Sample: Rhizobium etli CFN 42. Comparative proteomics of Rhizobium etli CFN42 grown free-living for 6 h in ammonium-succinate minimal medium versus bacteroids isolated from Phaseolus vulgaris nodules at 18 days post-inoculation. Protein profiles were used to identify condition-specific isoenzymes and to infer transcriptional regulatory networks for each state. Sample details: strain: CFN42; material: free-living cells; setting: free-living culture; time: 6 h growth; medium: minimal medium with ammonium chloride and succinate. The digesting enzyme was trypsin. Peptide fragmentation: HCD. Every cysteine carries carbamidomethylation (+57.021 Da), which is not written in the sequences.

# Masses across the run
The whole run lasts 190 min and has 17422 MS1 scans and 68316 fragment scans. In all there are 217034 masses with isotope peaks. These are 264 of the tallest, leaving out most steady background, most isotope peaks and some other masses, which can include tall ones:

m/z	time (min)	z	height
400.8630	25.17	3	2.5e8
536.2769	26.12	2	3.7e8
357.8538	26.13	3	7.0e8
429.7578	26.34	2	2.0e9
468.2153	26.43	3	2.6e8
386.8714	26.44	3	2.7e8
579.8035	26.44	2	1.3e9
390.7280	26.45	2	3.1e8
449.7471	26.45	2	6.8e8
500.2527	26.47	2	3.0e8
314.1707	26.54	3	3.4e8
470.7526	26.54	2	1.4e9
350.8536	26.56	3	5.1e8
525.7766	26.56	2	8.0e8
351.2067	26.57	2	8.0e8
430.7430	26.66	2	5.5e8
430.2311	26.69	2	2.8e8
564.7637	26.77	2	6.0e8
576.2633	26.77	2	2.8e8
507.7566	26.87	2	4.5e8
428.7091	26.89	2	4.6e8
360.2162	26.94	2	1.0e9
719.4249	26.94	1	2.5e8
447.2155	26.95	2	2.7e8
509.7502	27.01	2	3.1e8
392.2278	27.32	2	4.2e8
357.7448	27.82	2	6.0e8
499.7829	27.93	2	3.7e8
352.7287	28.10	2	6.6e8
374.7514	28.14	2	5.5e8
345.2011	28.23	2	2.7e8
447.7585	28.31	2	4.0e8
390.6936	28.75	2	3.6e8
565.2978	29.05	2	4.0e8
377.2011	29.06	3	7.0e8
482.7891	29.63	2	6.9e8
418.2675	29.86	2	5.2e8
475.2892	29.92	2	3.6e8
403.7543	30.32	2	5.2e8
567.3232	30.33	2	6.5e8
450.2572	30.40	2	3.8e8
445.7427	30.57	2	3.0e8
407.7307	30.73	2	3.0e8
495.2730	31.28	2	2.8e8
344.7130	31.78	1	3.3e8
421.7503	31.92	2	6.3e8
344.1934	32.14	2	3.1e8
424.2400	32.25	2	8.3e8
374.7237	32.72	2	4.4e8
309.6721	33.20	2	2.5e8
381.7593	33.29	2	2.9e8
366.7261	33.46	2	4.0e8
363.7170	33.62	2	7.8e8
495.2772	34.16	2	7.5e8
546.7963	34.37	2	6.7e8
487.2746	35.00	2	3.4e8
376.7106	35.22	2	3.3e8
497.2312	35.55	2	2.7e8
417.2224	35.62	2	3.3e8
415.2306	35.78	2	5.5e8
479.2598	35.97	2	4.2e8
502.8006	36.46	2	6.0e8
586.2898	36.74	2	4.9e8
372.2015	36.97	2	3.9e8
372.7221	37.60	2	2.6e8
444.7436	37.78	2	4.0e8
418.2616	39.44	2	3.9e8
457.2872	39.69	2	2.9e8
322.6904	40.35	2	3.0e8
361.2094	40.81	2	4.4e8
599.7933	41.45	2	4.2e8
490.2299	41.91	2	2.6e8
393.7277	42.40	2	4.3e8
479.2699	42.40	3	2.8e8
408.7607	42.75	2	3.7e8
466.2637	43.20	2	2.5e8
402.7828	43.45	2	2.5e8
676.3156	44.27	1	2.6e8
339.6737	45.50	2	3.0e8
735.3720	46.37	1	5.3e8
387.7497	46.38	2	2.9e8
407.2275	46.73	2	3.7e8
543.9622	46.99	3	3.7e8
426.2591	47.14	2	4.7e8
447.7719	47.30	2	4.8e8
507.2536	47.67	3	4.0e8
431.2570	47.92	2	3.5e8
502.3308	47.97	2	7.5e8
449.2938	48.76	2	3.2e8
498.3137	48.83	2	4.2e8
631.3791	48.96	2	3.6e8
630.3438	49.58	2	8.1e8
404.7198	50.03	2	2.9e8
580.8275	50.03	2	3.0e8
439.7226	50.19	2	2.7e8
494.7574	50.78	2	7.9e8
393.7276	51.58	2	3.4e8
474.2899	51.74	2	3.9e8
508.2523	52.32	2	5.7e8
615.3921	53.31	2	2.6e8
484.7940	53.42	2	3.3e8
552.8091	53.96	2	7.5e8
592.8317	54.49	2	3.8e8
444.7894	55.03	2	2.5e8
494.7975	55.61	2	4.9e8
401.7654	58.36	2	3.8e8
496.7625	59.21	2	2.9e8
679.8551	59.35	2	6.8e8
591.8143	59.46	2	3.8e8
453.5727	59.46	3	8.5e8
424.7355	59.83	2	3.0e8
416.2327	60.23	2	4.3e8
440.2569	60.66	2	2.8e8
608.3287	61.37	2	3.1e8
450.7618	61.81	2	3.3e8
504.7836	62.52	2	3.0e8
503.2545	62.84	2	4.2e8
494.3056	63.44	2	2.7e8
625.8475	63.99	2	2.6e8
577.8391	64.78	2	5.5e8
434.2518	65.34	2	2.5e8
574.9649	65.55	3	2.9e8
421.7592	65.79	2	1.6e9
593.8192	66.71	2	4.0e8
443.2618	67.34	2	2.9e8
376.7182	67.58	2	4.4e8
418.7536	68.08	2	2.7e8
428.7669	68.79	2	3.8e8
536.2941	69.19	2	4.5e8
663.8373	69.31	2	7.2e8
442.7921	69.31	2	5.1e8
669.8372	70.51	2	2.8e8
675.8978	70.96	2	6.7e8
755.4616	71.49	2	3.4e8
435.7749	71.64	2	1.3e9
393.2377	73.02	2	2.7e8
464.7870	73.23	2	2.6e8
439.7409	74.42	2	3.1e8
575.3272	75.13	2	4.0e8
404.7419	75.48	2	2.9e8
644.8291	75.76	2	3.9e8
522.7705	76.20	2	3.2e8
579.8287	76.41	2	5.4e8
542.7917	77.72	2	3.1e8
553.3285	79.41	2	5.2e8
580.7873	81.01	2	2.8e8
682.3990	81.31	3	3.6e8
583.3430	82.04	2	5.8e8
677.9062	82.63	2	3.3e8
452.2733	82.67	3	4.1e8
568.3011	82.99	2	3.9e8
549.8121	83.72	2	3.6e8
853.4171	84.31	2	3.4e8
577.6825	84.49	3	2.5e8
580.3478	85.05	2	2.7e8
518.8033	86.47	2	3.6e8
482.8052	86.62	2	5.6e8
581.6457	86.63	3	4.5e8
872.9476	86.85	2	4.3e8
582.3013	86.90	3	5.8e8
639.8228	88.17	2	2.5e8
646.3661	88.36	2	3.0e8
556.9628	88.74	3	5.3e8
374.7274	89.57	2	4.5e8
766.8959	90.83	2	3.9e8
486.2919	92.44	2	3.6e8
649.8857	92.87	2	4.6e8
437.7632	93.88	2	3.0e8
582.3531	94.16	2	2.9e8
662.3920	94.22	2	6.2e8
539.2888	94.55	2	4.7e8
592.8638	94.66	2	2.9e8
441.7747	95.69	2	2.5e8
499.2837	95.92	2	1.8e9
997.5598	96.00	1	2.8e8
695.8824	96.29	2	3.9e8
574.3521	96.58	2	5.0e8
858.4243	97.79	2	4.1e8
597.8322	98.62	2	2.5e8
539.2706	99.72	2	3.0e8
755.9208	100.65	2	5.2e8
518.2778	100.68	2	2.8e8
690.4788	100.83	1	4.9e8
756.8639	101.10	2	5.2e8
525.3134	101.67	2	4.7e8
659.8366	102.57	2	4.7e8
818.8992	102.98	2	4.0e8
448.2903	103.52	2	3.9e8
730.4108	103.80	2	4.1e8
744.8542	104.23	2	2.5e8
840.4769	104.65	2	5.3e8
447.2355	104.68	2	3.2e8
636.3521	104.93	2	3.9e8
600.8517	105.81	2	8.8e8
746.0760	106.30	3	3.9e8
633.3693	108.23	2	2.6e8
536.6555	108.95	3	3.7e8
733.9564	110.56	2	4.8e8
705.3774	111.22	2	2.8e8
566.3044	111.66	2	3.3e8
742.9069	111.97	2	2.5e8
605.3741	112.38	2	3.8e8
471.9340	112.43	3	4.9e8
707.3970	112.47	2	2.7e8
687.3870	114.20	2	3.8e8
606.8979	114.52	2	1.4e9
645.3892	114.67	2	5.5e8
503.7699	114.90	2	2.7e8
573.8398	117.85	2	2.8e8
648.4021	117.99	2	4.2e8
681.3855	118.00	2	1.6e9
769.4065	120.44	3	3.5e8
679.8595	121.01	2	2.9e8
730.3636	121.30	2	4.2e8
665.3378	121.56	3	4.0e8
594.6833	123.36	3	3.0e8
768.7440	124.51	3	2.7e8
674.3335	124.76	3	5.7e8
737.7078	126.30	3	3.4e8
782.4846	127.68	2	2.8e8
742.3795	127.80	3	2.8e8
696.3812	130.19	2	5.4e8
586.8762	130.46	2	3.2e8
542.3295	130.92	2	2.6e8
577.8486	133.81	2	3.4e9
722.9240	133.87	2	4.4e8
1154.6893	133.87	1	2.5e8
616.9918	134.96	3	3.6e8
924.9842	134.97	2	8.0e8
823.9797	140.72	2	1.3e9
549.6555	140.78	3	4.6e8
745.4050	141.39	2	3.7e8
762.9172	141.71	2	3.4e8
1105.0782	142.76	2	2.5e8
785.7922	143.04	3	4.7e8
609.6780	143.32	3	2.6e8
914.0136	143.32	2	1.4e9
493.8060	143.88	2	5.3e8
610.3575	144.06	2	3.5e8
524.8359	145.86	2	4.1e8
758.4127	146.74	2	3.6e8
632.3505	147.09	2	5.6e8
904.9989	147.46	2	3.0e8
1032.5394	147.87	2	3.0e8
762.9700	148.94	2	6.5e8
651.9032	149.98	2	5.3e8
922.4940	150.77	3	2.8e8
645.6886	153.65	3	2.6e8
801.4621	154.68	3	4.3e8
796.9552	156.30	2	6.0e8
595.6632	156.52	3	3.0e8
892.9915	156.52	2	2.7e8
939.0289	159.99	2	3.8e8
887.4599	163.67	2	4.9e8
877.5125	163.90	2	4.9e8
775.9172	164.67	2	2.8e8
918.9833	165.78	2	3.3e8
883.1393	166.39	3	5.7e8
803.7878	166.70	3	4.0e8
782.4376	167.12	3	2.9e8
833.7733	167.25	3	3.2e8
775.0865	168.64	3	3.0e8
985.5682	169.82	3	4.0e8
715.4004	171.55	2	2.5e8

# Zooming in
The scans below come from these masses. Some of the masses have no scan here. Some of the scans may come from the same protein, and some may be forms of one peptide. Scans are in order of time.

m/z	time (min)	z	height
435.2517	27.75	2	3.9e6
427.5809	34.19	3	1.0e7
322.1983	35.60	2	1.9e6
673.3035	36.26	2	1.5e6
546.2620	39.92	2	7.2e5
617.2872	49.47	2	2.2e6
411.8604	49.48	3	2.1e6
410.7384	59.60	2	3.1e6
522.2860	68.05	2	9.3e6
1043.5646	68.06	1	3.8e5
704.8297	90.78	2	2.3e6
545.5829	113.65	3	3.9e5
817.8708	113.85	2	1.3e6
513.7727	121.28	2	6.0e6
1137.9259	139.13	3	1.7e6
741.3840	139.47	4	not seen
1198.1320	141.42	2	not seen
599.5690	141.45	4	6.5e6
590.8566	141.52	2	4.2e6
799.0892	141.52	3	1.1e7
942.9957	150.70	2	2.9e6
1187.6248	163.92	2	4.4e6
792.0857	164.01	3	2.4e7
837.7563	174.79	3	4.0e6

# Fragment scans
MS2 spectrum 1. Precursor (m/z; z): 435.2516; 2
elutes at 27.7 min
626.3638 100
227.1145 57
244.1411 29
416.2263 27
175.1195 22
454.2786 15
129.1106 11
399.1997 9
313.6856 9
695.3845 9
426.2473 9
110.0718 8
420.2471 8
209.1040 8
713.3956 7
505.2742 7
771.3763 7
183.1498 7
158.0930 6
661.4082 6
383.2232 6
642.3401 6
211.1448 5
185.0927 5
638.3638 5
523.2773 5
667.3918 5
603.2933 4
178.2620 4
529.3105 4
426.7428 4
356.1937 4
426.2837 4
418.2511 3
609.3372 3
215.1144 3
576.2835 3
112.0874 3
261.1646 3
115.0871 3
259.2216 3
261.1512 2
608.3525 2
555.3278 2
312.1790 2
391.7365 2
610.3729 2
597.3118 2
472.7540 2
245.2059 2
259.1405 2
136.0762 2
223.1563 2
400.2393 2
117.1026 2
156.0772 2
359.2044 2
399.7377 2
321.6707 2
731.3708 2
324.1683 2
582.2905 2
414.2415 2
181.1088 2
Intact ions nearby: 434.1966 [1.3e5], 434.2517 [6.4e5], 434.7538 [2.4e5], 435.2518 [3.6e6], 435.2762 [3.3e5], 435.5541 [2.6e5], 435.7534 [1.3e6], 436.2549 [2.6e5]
Leading candidate: SRPLPSGR (99%)
Identified fragments: 626.3638 (y6), 227.1145 (b2-NH3), 244.1411 (b2), 416.2263 (y4), 175.1195 (y1), 454.2786 (b4), 399.1997 (y4-NH3), 313.6856 (y6++), 695.3845 (b7), 426.2473 (parent-H2O++), 183.1498 (int PL-CO), 158.0930 (y1-NH3), 383.2232 (y7-NH3++), 211.1448 (int PL), 185.0927 (int PS), 638.3638 (b6), 667.3918 (a7), 529.3105 (y5), 426.7428 (parent-NH3++), 426.2837 (a4), 609.3372 (y6-NH3), 215.1144 (y2-NH3), 112.0874 (imm. R-NH3), 608.3525 (y6-H2O), 391.7365 (y7++), 610.3729 (a6), 324.1683 (b3-NH3)

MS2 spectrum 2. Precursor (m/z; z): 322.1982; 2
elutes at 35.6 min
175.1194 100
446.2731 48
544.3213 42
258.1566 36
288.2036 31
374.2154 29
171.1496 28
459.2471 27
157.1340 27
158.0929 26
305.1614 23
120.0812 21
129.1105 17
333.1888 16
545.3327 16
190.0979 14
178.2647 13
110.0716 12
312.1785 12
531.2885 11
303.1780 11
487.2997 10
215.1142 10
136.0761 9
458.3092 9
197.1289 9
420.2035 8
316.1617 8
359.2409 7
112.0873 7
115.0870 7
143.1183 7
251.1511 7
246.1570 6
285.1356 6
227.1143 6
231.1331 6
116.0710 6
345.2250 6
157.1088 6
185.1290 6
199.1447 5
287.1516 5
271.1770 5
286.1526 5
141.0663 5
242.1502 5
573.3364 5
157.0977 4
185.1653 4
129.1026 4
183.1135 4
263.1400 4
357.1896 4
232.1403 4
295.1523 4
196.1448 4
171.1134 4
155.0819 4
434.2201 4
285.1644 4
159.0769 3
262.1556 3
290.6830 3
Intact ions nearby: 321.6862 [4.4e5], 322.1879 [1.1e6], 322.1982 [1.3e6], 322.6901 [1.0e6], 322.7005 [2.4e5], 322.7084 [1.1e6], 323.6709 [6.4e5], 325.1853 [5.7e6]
Leading candidate: VGLAAGR (95%)
Identified fragments: 175.1194 (y1), 544.3213 (y6), 374.2154 (y4), 158.0929 (y1-NH3), 303.1780 (y3), 487.2997 (y5), 215.1142 (y2-NH3), 112.0873 (imm. R-NH3), 157.1088 (y1-H2O), 286.1526 (y3-NH3), 242.1502 (int GLA), 157.0977 (b2), 129.1026 (a2), 357.1896 (y4-NH3), 232.1403 (y2)

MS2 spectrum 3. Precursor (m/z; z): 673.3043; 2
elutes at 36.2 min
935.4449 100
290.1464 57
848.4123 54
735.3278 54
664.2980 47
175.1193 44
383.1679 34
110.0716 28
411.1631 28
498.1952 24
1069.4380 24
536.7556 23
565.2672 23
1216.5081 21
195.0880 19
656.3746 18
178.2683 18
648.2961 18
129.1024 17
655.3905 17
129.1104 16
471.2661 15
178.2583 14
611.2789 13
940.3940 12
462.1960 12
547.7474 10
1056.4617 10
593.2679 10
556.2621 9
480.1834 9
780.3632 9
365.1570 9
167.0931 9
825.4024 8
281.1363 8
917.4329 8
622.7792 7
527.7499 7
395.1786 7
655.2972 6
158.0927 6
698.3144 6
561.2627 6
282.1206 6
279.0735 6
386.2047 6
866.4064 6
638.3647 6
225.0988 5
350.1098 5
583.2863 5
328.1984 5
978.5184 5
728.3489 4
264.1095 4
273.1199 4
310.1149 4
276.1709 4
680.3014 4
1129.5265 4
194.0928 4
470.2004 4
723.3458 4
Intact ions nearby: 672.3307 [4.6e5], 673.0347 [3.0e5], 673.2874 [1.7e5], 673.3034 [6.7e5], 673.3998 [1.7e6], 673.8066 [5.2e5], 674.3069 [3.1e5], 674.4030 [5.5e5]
Leading candidate: TDGHSLSSVGDDR (99%)
Identified fragments: 935.4449 (y9), 290.1464 (y2), 848.4123 (y8), 735.3278 (y7), 664.2980 (parent-H2O++), 175.1193 (y1), 383.1679 (a4), 110.0716 (imm. H), 411.1631 (b4), 498.1952 (b5), 536.7556 (y10++), 565.2672 (y11++), 195.0880 (int GH), 648.2961 (y6), 611.2789 (b6), 462.1960 (y4), 1056.4617 (b11), 593.2679 (b6-H2O), 556.2621 (y11-H2O++), 480.1834 (b5-H2O), 167.0931 (int GH-CO), 917.4329 (y9-H2O), 622.7792 (y12++), 527.7499 (y10-H2O++), 158.0927 (y1-NH3), 698.3144 (b7), 561.2627 (y5), 282.1206 (int GHS), 866.4064 (b9-H2O), 225.0988 (int HS), 583.2863 (a6), 264.1095 (int GHS-H2O), 273.1199 (y2-NH3), 310.1149 (int DGH), 680.3014 (b7-H2O), 1129.5265 (y11), 470.2004 (a5)

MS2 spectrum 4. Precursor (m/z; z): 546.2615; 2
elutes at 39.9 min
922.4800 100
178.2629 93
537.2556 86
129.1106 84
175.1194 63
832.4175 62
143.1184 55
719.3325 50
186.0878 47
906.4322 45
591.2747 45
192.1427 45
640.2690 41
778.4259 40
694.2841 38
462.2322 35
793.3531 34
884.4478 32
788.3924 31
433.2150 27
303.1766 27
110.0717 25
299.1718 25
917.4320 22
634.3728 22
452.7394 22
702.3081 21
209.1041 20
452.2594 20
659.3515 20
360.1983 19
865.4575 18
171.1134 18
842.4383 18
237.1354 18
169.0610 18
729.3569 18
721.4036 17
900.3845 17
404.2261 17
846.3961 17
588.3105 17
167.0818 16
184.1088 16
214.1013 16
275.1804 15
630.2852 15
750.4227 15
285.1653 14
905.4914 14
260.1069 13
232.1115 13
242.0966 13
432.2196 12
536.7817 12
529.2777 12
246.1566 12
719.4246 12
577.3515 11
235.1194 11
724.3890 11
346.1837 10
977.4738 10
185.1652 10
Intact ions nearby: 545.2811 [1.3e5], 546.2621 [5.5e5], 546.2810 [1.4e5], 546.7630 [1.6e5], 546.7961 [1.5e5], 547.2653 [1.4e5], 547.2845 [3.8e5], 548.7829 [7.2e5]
Leading candidate: QMLQESAER (99%)
Identified fragments: 537.2556 (parent-H2O++), 175.1194 (y1), 832.4175 (y7), 719.3325 (y6), 591.2747 (y5), 462.2322 (y4), 702.3081 (y6-NH3), 900.3845 (b8-NH3), 260.1069 (b2), 232.1115 (a2), 242.0966 (b2-H2O)

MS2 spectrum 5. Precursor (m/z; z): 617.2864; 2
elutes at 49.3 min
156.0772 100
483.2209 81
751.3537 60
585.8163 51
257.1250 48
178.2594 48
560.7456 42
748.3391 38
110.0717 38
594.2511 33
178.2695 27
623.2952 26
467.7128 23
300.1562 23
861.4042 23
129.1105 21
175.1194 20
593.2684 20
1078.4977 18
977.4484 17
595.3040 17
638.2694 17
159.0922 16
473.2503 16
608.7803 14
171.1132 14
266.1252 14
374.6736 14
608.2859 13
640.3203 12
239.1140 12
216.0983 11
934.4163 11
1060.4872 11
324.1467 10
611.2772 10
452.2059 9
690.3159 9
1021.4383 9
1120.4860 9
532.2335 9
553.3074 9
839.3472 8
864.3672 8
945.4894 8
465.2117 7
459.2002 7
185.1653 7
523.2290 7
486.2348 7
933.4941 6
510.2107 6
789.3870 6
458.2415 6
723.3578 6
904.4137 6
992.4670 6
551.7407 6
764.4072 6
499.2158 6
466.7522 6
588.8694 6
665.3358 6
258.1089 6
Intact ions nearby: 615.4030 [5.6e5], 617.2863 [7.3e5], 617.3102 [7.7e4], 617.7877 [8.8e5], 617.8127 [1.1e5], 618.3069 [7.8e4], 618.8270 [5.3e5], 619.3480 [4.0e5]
Leading candidate: IGEWHQPETH (99%)
Identified fragments: 156.0772 (y1), 483.2209 (y4), 751.3537 (b6), 257.1250 (y2), 560.7456 (y9++), 748.3391 (y6), 110.0717 (imm. H), 594.2511 (y5-NH3), 623.2952 (b5), 467.7128 (y7++), 300.1562 (b3), 593.2684 (y5-H2O), 1078.4977 (b9), 977.4484 (b8), 595.3040 (a5), 159.0922 (imm. W), 608.7803 (parent-NH3++), 171.1132 (b2), 266.1252 (int HQ), 374.6736 (y6++), 608.2859 (parent-H2O++), 239.1140 (y2-H2O), 934.4163 (y7), 1060.4872 (b9-H2O), 324.1467 (int WH), 611.2772 (y5), 452.2059 (int WHQ), 1120.4860 (y9), 532.2335 (y8++), 465.2117 (y4-H2O), 459.2002 (y7-NH3++), 523.2290 (y8-H2O++), 486.2348 (b4), 510.2107 (int GEWH), 458.2415 (a4), 723.3578 (a6), 551.7407 (y9-H2O++)

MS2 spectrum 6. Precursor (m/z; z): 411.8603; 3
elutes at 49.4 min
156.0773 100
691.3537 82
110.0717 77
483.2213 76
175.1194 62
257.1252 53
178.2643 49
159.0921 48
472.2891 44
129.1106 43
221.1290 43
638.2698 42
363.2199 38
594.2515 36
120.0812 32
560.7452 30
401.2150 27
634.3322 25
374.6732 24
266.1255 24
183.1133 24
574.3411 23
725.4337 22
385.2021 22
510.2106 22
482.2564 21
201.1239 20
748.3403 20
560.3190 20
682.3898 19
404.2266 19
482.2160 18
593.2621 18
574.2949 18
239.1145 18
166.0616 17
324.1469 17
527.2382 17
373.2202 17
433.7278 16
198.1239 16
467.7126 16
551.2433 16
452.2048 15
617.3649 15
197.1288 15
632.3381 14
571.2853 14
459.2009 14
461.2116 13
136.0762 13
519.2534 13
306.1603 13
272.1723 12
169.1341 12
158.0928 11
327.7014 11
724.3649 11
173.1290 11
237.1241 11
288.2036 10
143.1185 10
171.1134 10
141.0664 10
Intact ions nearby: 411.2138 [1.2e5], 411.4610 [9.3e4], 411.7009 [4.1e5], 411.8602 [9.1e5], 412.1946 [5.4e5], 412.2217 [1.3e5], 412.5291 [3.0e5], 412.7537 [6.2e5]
The same neutral mass as scan 5, at another charge and at about the same time. Shared peaks include that scan's b2, y1, y2, y4, y6, y6++, y7++ and y9++.
Leading candidate: IGEWHQPETH (99%)
Identified fragments: 156.0773 (y1), 110.0717 (imm. H), 483.2213 (y4), 257.1252 (y2), 159.0921 (imm. W), 594.2515 (y5-NH3), 560.7452 (y9++), 374.6732 (y6++), 510.2106 (int GEWH), 748.3403 (y6), 239.1145 (y2-H2O), 467.7126 (y7++), 452.2048 (int WHQ), 459.2009 (y7-NH3++), 143.1185 (a2), 171.1134 (b2)

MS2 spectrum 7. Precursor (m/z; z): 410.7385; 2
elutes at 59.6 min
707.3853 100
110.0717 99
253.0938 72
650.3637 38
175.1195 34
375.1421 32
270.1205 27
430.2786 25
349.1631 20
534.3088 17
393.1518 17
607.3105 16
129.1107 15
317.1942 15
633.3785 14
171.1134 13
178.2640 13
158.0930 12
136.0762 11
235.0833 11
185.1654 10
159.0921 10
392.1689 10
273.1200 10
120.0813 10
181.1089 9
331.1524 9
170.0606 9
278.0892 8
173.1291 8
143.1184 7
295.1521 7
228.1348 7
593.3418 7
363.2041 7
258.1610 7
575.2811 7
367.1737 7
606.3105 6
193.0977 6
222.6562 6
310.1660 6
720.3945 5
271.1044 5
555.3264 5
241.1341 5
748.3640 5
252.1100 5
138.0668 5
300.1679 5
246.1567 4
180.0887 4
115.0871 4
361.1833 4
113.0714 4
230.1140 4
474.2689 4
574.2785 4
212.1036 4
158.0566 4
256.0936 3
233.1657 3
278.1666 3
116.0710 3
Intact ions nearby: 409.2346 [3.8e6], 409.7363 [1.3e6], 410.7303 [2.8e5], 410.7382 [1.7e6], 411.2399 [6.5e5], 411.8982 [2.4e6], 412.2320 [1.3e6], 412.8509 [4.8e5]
Leading candidate: LGGYLAAR (99%)
Identified fragments: 707.3853 (y7), 650.3637 (y6), 175.1195 (y1), 430.2786 (y4), 317.1942 (y3), 171.1134 (b2), 158.0930 (y1-NH3), 136.0762 (imm. Y), 143.1184 (a2), 228.1348 (b3), 593.3418 (y5), 300.1679 (y3-NH3), 246.1567 (y2)

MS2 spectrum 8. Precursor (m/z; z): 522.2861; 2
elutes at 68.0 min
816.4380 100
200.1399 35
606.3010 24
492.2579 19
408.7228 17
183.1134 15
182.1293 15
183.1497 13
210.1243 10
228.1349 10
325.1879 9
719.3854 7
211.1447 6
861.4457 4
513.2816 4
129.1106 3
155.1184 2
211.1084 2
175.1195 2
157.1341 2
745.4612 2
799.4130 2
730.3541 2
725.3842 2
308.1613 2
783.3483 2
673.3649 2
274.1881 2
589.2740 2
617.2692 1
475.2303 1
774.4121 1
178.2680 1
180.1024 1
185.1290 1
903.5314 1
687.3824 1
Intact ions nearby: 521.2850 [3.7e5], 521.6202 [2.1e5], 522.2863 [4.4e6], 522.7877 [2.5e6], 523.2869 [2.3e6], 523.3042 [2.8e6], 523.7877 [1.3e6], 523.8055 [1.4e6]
Leading candidate: QVPINPYGR (99%)
Identified fragments: 816.4380 (y7), 200.1399 (a2), 606.3010 (y5), 492.2579 (y4), 408.7228 (y7++), 183.1497 (int PI-CO), 210.1243 (b2-H2O), 228.1349 (b2), 325.1879 (b3), 719.3854 (y6), 211.1447 (int PI), 513.2816 (parent-H2O++), 211.1084 (b2-NH3), 175.1195 (y1), 799.4130 (y7-NH3), 308.1613 (b3-NH3), 589.2740 (y5-NH3), 475.2303 (y4-NH3)

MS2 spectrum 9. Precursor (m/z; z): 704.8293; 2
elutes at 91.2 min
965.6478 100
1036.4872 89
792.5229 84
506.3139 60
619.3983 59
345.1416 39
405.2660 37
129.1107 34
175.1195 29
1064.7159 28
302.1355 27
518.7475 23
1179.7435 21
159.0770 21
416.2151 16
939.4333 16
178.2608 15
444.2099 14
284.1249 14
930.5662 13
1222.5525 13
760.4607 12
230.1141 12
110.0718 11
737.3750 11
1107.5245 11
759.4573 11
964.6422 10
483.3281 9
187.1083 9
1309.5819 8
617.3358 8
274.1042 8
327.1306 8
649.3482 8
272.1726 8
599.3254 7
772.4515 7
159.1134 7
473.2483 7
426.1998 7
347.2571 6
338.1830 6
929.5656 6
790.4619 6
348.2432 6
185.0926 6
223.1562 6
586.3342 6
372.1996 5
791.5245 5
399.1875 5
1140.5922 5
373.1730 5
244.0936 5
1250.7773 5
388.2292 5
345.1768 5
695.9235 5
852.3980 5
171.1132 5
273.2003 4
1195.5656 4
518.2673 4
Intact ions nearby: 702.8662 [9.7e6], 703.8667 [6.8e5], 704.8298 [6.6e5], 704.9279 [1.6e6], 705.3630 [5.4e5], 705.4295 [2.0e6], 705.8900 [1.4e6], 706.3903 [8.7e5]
Leading candidate: VSDAPSDNWVYR (99%)
Identified fragments: 1036.4872 (y8), 175.1195 (y1), 302.1355 (b3), 518.7475 (y8++), 939.4333 (y7), 284.1249 (b3-H2O), 1222.5525 (y10), 737.3750 (y5), 1107.5245 (y9), 187.1083 (b2), 1309.5819 (y11), 274.1042 (int SDA), 159.1134 (a2), 338.1830 (y2), 373.1730 (b4), 345.1768 (a4), 852.3980 (y6)

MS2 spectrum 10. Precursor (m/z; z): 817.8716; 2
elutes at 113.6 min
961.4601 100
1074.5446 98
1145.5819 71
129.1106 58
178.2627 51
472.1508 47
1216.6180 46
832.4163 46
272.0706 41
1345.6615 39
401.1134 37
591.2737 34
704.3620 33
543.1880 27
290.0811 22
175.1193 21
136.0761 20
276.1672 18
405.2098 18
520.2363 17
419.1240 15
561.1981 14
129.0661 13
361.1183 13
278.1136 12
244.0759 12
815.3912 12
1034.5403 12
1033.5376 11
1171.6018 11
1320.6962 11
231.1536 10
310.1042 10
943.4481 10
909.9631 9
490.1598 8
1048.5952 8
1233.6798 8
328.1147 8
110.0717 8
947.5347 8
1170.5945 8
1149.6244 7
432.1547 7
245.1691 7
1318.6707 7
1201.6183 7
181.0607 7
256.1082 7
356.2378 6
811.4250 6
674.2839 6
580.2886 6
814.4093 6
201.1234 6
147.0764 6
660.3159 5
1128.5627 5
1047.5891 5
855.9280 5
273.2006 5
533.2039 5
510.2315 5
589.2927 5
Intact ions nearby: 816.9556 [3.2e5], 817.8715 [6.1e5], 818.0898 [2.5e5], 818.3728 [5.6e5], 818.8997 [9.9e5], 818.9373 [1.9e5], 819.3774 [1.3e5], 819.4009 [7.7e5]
Leading candidate: ECEAALEQLADETR (99%)
Identified fragments: 961.4601 (y8), 1074.5446 (y9), 1145.5819 (y10), 472.1508 (b4-H2O), 1216.6180 (y11), 832.4163 (y7), 272.0706 (b2-H2O), 1345.6615 (y12), 401.1134 (b3-H2O), 591.2737 (y5), 704.3620 (y6), 543.1880 (b5-H2O), 290.0811 (b2), 175.1193 (y1), 276.1672 (y2), 405.2098 (y3), 520.2363 (y4), 419.1240 (b3), 561.1981 (b5), 361.1183 (int CEA), 815.3912 (y7-NH3), 943.4481 (y8-H2O), 490.1598 (b4), 432.1547 (int CEAA), 674.2839 (b6), 814.4093 (y7-H2O), 1128.5627 (y10-NH3), 533.2039 (a5)

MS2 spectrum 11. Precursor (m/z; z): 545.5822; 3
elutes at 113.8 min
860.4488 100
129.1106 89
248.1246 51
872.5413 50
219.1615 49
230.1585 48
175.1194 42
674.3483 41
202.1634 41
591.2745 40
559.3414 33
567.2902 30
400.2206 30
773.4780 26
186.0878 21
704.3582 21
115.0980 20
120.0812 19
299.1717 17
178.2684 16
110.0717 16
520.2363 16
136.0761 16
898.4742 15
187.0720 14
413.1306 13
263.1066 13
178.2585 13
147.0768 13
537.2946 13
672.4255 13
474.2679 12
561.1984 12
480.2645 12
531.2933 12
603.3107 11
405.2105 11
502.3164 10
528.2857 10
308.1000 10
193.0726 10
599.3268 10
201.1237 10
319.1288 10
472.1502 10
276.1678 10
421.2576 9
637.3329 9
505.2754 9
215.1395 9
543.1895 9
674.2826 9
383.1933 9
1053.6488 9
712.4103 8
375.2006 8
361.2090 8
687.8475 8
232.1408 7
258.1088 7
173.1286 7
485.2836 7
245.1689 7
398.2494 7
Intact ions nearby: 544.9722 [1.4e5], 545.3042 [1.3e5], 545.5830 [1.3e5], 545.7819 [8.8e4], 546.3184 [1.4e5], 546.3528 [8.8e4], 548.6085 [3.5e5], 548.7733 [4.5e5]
Same neutral mass as scan 10, at another charge and at about the same time. Recurring here: scan 10's b5, b6, y1, y2, y3, y4, y5 and y6.
Leading candidate: ECEAALEQLADETR (90%)
Identified fragments: 175.1194 (y1), 591.2745 (y5), 704.3582 (y6), 520.2363 (y4), 561.1984 (b5), 405.2105 (y3), 472.1502 (b4-H2O), 276.1678 (y2), 543.1895 (b5-H2O), 674.2826 (b6)

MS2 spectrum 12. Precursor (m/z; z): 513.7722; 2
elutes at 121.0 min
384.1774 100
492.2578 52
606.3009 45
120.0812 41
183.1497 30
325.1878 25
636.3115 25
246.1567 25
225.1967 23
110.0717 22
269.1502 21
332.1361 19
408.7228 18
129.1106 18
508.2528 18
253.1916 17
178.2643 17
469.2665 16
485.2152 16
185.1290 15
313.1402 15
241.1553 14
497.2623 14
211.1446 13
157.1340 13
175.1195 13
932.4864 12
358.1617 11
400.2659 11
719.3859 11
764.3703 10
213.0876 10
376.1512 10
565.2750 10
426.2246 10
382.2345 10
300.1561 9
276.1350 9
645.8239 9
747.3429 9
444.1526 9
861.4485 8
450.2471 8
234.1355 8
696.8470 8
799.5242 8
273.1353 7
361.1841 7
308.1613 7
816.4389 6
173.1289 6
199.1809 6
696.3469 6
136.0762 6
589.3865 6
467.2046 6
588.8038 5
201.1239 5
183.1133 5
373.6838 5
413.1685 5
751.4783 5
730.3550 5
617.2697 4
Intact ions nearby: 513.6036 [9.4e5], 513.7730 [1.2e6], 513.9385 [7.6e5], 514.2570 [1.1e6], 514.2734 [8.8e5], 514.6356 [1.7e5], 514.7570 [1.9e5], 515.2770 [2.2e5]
Relative to scan 8, this peptide measures about 17.03 Da lighter. Shared peaks include scan 8's y1, y4, y5, y6, y7 and y7++. Shifted by that mass: scan 8's b3 to 308.1613.
Leading candidate: (pyro)-QVPINPYGR (99%)
Identified fragments: 492.2578 (y4), 606.3009 (y5), 408.7228 (y7++), 175.1195 (y1), 719.3859 (y6), 308.1613 (b3), 816.4389 (y7), 136.0762 (imm. Y), 183.1133 (a2)

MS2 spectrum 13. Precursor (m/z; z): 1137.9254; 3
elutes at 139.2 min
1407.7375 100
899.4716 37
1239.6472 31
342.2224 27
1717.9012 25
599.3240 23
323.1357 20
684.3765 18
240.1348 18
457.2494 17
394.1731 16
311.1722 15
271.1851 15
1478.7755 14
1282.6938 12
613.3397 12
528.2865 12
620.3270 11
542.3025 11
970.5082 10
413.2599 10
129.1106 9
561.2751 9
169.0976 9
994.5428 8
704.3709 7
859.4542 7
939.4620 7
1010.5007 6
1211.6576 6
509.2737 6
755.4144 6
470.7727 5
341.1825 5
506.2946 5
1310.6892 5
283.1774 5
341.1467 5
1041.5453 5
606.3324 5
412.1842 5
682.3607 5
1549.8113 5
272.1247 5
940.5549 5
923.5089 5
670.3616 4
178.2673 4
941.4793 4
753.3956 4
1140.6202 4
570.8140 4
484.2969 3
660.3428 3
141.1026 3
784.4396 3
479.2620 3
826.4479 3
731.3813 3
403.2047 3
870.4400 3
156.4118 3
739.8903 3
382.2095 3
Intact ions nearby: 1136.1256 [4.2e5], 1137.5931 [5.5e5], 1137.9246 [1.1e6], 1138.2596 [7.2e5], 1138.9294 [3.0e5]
Leading candidate: no confident match

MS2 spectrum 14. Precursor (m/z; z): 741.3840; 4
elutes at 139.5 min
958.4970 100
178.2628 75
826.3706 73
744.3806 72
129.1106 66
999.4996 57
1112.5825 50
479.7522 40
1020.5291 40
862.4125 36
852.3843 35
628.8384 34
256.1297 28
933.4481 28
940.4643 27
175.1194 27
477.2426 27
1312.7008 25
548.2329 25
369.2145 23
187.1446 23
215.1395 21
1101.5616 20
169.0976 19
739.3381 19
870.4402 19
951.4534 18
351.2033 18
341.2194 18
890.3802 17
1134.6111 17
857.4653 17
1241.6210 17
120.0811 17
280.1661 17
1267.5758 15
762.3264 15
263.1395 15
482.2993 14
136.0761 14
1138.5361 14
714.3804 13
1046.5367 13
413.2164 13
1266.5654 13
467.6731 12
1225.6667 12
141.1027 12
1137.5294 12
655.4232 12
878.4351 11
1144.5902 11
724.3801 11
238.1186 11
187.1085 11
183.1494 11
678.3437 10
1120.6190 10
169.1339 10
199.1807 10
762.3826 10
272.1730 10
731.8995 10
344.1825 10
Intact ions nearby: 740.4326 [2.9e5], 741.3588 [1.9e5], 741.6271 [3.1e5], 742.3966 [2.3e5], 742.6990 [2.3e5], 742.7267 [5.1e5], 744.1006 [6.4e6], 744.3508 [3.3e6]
Leading candidate: no reliable match

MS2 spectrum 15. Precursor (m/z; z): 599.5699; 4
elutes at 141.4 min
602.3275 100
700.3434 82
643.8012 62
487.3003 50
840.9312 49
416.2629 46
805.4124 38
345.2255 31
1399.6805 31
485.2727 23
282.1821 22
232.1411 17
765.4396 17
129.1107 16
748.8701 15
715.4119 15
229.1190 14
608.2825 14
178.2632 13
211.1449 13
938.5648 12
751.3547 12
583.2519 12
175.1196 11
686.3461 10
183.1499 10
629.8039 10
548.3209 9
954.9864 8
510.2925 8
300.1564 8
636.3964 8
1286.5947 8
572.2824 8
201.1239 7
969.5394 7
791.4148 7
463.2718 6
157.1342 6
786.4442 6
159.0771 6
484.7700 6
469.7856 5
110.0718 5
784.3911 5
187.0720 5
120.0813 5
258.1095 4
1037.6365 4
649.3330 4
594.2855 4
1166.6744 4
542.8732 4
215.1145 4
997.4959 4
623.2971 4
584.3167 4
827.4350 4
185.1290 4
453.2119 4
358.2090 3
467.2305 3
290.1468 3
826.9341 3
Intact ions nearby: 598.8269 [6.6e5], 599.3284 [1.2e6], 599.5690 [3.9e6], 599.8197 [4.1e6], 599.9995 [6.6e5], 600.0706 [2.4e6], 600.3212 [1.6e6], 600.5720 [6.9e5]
Against scan 5, the neutral mass is about 1161.69 Da heavier. Shared peaks include that scan's b3, b5 and b6.
Leading candidate: IGEWHQPETHAIPLAIDAALGR (99%)
Identified fragments: 602.3275 (y6), 700.3434 (b12++), 643.8012 (b11++), 487.3003 (y5), 840.9312 (b15++), 416.2629 (y4), 805.4124 (b14++), 345.2255 (y3), 1399.6805 (b12), 282.1821 (int AIP), 232.1411 (y2), 748.8701 (b13++), 715.4119 (y7), 229.1190 (int ID), 608.2825 (b10++), 211.1449 (int IP), 751.3547 (b6), 175.1196 (y1), 183.1499 (int IP-CO), 954.9864 (b17++), 510.2925 (int PLAID), 300.1564 (b3), 1286.5947 (b11), 201.1239 (int ID-CO), 157.1342 (int AI-CO), 786.4442 (y8), 159.0771 (int GE-CO), 110.0718 (imm. H), 187.0720 (int GE), 258.1095 (int DAA), 649.3330 (int PETHAI), 215.1145 (y2-NH3), 623.2971 (b5), 584.3167 (y6-H2O), 185.1290 (int AI), 358.2090 (y7++), 467.2305 (b12+++)

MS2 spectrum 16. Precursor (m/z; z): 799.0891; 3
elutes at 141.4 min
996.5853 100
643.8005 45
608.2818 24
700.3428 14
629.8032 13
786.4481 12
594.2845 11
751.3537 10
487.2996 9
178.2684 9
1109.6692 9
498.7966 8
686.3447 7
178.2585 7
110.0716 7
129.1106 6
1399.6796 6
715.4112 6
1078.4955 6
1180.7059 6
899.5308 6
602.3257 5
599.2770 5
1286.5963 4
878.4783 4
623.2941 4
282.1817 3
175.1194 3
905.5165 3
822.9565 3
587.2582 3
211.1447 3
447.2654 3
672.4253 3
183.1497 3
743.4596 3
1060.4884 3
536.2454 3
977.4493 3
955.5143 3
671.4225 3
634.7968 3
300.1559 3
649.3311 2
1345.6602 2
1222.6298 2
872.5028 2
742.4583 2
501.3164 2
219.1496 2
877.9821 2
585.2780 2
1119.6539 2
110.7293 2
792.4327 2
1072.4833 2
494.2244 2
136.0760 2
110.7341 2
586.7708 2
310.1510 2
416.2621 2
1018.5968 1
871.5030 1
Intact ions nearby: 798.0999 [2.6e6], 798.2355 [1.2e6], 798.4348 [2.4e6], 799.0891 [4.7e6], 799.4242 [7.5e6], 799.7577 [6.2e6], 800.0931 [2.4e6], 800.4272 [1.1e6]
The same neutral mass as scan 15, at another charge and at about the same time. Shared peaks include that scan's b12, b12++, y1, y4, y5, y6, y7 and y8.
Leading candidate: IGEWHQPETHAIPLAIDAALGR (99%)
Identified fragments: 996.5853 (y10), 643.8005 (b11++), 608.2818 (b10++), 700.3428 (b12++), 786.4481 (y8), 751.3537 (b6), 487.2996 (y5), 1109.6692 (y11), 498.7966 (y10++), 110.0716 (imm. H), 1399.6796 (b12), 715.4112 (y7), 1078.4955 (b9), 1180.7059 (y12), 899.5308 (y9), 602.3257 (y6), 599.2770 (b10-H2O++), 1286.5963 (b11), 878.4783 (y17-NH3++), 623.2941 (b5), 282.1817 (int AIP), 175.1194 (y1), 822.9565 (y16++), 211.1447 (int IP), 183.1497 (int IP-CO), 1060.4884 (b9-H2O), 536.2454 (int PETHA), 977.4493 (b8), 955.5143 (y18++), 634.7968 (b11-H2O++), 300.1559 (b3), 649.3311 (int PETHAI), 877.9821 (y17-H2O++), 310.1510 (int THA), 416.2621 (y4)

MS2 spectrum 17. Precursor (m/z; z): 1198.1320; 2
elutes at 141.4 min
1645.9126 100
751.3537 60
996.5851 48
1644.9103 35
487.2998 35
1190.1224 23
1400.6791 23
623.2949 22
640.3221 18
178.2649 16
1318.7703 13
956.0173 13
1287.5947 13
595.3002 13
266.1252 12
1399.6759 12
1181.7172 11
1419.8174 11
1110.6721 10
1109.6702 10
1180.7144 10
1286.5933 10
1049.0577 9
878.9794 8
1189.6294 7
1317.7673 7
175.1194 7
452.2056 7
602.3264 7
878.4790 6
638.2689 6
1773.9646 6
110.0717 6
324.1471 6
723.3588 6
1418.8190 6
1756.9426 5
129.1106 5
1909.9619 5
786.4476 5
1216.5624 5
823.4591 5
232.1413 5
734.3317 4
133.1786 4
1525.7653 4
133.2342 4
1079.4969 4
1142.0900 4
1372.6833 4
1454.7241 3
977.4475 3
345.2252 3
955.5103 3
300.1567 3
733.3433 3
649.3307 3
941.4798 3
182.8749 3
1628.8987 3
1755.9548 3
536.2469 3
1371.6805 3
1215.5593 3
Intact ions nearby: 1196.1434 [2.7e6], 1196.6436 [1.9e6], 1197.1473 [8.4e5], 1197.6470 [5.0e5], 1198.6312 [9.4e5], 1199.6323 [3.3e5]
Same neutral mass as scan 15, in a different charge state and at about the same time. The peaks in common include scan 15's b11, b12, y1, y2, y3, y5, y6 and y8.
Leading candidate: IGEWHQPETHAIPLAIDAALGR (99%)
Identified fragments: 751.3537 (b6), 996.5851 (y10), 1644.9103 (y16), 487.2998 (y5), 623.2949 (b5), 1287.5947 (b11 iso1), 595.3002 (a5), 266.1252 (int HQ), 1399.6759 (b12), 1181.7172 (y12 iso1), 1110.6721 (y11 iso1), 1109.6702 (y11), 1180.7144 (y12), 1286.5933 (b11), 878.9794 (y17-NH3++ iso1), 1189.6294 (parent-NH3++), 1317.7673 (y13), 175.1194 (y1), 452.2056 (int WHQ), 602.3264 (y6), 878.4790 (y17-NH3++), 110.0717 (imm. H), 324.1471 (int WH), 723.3588 (a6), 1418.8190 (y14), 786.4476 (y8), 232.1413 (y2), 734.3317 (b6-NH3), 1372.6833 (a12 iso1), 977.4475 (b8), 345.2252 (y3), 955.5103 (y18++), 300.1567 (b3), 733.3433 (b6-H2O), 649.3307 (int PETHAI), 1755.9548 (y17-NH3), 536.2469 (int PETHA), 1371.6805 (a12), 1215.5593 (b10)

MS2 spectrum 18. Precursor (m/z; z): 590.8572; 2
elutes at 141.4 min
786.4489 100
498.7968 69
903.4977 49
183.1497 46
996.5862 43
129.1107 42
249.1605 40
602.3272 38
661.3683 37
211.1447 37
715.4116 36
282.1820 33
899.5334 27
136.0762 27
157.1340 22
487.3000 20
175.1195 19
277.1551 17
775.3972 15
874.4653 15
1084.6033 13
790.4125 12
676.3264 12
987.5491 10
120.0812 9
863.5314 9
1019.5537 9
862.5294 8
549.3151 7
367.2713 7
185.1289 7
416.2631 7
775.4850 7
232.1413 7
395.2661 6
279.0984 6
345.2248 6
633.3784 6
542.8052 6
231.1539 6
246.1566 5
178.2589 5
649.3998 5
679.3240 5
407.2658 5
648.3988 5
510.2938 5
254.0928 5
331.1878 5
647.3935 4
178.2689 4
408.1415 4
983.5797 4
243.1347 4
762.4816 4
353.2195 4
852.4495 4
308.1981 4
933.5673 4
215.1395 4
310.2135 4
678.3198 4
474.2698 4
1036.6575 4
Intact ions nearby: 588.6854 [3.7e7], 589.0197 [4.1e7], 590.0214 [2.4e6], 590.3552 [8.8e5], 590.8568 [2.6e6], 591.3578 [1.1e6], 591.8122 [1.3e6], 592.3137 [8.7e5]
Against scan 16, this peptide measures about 1214.55 Da lighter. The two peak together, so the shorter may have broken off the longer in the ion source. Recurring here: scan 16's y4, y5, y6, y7, y8, y9, y10 and y10++. Moved by the same mass: that scan's b12 to 185.1289 (b2 here).
Leading candidate: AIPLAIDAALGR (99%)
Identified fragments: 786.4489 (y8), 498.7968 (y10++), 183.1497 (int IP-CO), 996.5862 (y10), 602.3272 (y6), 211.1447 (int IP), 715.4116 (y7), 282.1820 (b3), 899.5334 (y9), 157.1340 (a2), 487.3000 (y5), 175.1195 (y1), 367.2713 (a4), 185.1289 (b2), 416.2631 (y4), 232.1413 (y2), 395.2661 (b4), 345.2248 (y3), 510.2938 (int PLAID)

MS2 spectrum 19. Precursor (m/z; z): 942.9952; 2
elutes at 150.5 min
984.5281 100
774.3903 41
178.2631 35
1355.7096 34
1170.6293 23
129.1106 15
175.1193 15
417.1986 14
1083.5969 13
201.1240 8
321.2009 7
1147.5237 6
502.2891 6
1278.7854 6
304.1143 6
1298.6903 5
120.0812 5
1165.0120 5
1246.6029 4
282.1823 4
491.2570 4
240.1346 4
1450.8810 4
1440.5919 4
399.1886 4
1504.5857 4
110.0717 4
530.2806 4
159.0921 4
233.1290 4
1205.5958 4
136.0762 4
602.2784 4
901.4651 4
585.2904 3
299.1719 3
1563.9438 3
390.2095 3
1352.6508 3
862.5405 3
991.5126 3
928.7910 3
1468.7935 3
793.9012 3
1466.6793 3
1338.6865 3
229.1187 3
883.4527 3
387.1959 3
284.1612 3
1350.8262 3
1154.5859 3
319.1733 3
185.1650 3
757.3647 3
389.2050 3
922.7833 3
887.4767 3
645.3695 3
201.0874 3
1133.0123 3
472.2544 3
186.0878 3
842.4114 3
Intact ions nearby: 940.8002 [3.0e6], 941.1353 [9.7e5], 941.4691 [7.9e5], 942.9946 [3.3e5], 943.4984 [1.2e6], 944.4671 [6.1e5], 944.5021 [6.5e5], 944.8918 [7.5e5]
Leading candidate: ISTDIGQSVPIPWTASGR (99%)
Identified fragments: 984.5281 (y9), 774.3903 (y7), 1355.7096 (y13), 1170.6293 (y11), 175.1193 (y1), 417.1986 (b4), 1083.5969 (y10), 201.1240 (b2), 502.2891 (a5), 304.1143 (int STD), 1298.6903 (y12), 491.2570 (y5), 399.1886 (b4-H2O), 530.2806 (b5), 159.0921 (imm. W), 901.4651 (b9), 299.1719 (int IGQ), 390.2095 (y4), 1468.7935 (y14), 1338.6865 (y13-NH3), 229.1187 (int DI), 883.4527 (b9-H2O), 284.1612 (b3-H2O), 319.1733 (y3), 757.3647 (y7-NH3), 389.2050 (a4), 887.4767 (y8), 186.0878 (int GQ)

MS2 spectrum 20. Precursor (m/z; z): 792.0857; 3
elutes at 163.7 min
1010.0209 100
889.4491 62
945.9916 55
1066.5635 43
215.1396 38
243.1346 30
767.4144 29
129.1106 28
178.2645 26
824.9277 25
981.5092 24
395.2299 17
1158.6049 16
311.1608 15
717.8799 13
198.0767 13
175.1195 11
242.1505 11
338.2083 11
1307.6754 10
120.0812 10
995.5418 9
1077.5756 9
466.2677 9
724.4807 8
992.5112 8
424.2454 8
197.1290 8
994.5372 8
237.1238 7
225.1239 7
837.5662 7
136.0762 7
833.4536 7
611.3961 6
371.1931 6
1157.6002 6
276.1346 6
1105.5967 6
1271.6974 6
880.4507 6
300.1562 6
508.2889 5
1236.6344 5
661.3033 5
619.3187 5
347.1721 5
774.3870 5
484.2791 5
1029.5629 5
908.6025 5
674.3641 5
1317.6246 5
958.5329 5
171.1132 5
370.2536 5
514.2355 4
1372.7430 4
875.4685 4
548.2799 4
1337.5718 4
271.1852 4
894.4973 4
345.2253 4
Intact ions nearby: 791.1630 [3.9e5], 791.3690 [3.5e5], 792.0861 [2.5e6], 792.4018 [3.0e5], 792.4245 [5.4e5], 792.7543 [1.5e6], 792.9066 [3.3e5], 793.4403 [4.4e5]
Leading candidate: ELLGAIEDVSNRPFPVEYIGR (99%)
Identified fragments: 1010.0209 (y18++), 889.4491 (y15++), 945.9916 (y16++), 1066.5635 (y19++), 215.1396 (a2), 243.1346 (b2), 767.4144 (y13++), 824.9277 (y14++), 981.5092 (y17++), 395.2299 (b4-H2O), 717.8799 (y12++), 175.1195 (y1), 242.1505 (int LGA), 338.2083 (b3-H2O), 120.0812 (imm. F), 1077.5756 (y9), 466.2677 (b5-H2O), 197.1290 (int PV), 225.1239 (b2-H2O), 136.0762 (imm. Y), 833.4536 (y7), 371.1931 (int GAIE), 880.4507 (y15-H2O++), 508.2889 (y4), 619.3187 (y5-H2O), 484.2791 (b5), 674.3641 (y11++), 171.1132 (int LG), 345.2253 (y3)

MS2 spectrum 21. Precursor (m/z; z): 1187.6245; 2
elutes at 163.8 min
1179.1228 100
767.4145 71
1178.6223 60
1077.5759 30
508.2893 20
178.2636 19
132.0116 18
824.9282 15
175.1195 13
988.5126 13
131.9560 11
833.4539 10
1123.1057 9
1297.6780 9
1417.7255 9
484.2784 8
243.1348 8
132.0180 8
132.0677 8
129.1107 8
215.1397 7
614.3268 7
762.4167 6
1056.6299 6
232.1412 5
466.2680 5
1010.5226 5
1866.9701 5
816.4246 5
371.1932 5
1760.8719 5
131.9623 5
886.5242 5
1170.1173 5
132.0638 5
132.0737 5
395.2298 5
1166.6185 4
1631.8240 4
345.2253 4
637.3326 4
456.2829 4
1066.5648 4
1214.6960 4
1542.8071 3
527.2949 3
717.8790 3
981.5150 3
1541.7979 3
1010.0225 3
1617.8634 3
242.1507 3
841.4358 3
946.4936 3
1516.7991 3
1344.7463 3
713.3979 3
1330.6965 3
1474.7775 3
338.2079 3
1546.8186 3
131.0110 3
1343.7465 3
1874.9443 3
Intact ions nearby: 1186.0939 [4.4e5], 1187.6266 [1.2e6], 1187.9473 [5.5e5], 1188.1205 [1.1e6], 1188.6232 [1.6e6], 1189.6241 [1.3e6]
The same neutral mass as scan 20, at another charge and at about the same time. Recurring here: scan 20's y7, y9, y12++, y13++, y14++, y17++, y18++ and y19++.
Leading candidate: ELLGAIEDVSNRPFPVEYIGR (99%)
Identified fragments: 1179.1228 (parent-NH3++), 767.4145 (y13++), 1178.6223 (parent-H2O++), 1077.5759 (y9), 508.2893 (y4), 824.9282 (y14++), 175.1195 (y1), 833.4539 (y7), 1123.1057 (y20++), 1297.6780 (b12), 1417.7255 (y12-NH3), 484.2784 (b5), 243.1348 (b2), 215.1397 (a2), 232.1412 (y2), 466.2680 (b5-H2O), 1010.5226 (y18++ iso1), 1866.9701 (b17), 816.4246 (y7-NH3), 371.1932 (int GAIE), 1760.8719 (y15-NH3), 395.2298 (b4-H2O), 1631.8240 (y14-NH3), 345.2253 (y3), 637.3326 (y5), 456.2829 (a5), 1066.5648 (y19++), 1542.8071 (b14 iso1), 717.8790 (y12++), 981.5150 (y17++), 1541.7979 (b14), 1010.0225 (y18++), 242.1507 (int LGA), 841.4358 (b8), 1516.7991 (y13-NH3), 1330.6965 (y11-NH3), 338.2079 (b3-H2O)

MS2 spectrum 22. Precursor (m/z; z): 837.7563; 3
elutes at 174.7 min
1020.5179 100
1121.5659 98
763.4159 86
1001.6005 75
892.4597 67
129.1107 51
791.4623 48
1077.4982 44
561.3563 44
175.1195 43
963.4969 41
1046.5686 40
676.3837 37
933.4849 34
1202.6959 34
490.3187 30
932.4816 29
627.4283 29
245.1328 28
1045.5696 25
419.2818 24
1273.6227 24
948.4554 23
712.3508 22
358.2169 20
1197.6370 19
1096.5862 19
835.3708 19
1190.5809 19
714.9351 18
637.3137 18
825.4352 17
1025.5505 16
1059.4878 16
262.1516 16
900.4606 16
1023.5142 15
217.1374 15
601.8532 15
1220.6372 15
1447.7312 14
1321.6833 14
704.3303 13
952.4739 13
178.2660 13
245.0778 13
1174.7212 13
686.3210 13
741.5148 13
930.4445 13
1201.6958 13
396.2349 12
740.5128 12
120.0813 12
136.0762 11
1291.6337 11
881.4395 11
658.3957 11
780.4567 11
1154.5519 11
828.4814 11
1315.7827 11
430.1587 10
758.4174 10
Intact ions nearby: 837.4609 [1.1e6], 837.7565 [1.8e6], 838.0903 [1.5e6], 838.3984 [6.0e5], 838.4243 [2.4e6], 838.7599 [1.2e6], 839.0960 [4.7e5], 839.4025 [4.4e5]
Leading candidate: YRPLPGTDPVQMMAAFTELTDR selected as M+2 (45%); else YRPIPGTDPVQMMAAFTELTDR selected as M+2 (45%)
I/L variants: identical fragment masses.
Identified fragments, taking the likeliest candidate: 175.1195 (y1), 1096.5862 (b10), 900.4606 (b8), 1023.5142 (y9), 952.4739 (y8), 930.4445 (b17-NH3++), 120.0813 (imm. F), 136.0762 (imm. Y), 881.4395 (y7), 1154.5519 (y10)

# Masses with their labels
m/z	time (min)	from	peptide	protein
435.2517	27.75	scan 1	SRPLPSGR	ubiA
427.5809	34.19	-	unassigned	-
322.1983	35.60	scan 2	VGLAAGR	Methyl-accepting chemotaxis protein (Q2KAS7)
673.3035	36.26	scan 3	TDGHSLSSVGDDR	Probable transcriptional regulator protein, LacI family (Q2K5H0)
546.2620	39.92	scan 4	QMLQESAER	Methyl-accepting chemotaxis protein (Q2KAS7)
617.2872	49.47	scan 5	IGEWHQPETH	galE3
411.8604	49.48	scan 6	IGEWHQPETH	galE3
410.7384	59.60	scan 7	LGGYLAAR	Probable transcriptional regulator protein, LacI family (Q2K5H0)
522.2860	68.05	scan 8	QVPINPYGR	galE3
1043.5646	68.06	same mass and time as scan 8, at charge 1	QVPINPYGR	galE3
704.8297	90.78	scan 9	VSDAPSDNWVYR	ubiA
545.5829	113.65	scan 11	ECEAALEQLADETR	Probable transcriptional regulator protein, IclR family (Q2K1L6)
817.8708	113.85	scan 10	ECEAALEQLADETR	Probable transcriptional regulator protein, IclR family (Q2K1L6)
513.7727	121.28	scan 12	(pyro)-QVPINPYGR	galE3
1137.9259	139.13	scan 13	unassigned	-
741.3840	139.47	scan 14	unassigned	-
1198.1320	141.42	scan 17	IGEWHQPETHAIPLAIDAALGR	galE3
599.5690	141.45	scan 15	IGEWHQPETHAIPLAIDAALGR	galE3
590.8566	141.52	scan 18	AIPLAIDAALGR	galE3
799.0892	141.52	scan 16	IGEWHQPETHAIPLAIDAALGR	galE3
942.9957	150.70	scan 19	ISTDIGQSVPIPWTASGR	Probable transcriptional regulator protein, IclR family (Q2K1L6)
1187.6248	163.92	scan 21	ELLGAIEDVSNRPFPVEYIGR	galE3
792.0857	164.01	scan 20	ELLGAIEDVSNRPFPVEYIGR	galE3
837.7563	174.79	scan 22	YRPLPGTDPVQMMAAFTELTDR selected as M+2 (I or L uncertain)	Methyl-accepting chemotaxis protein (Q2KAS7)

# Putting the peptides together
- Scans 1 and 9: 2 peptides of 4-hydroxybenzoate octaprenyltransferase (ubiA, Q2KBT0). These scans cover residues 11-22 and 110-117 of its 319 residues.
- Scans 2, 4 and 22: 3 peptides of Methyl-accepting chemotaxis protein (RHE_CH01254, Q2KAS7). These scans cover residues 98-106, 349-370 and 431-437 of its 482 residues.
- Scans 3 and 7: 2 peptides of Probable transcriptional regulator protein, LacI family (RHE_CH03150, Q2K5H0). These scans cover residues 160-180 of its 342 residues.
- Scans 5, 6, 8, 12, 15, 16, 17, 18, 20 and 21: 5 peptides of UDP-glucose 4-epimerase (galE3, Q2K357). These scans cover residues 137-145, 182-203 and 263-283 of its 327 residues.
- Scans 10, 11 and 19: 2 peptides of Probable transcriptional regulator protein, IclR family (RHE_PC00170, Q2K1L6). These scans cover residues 126-139 and 166-183 of its 294 residues.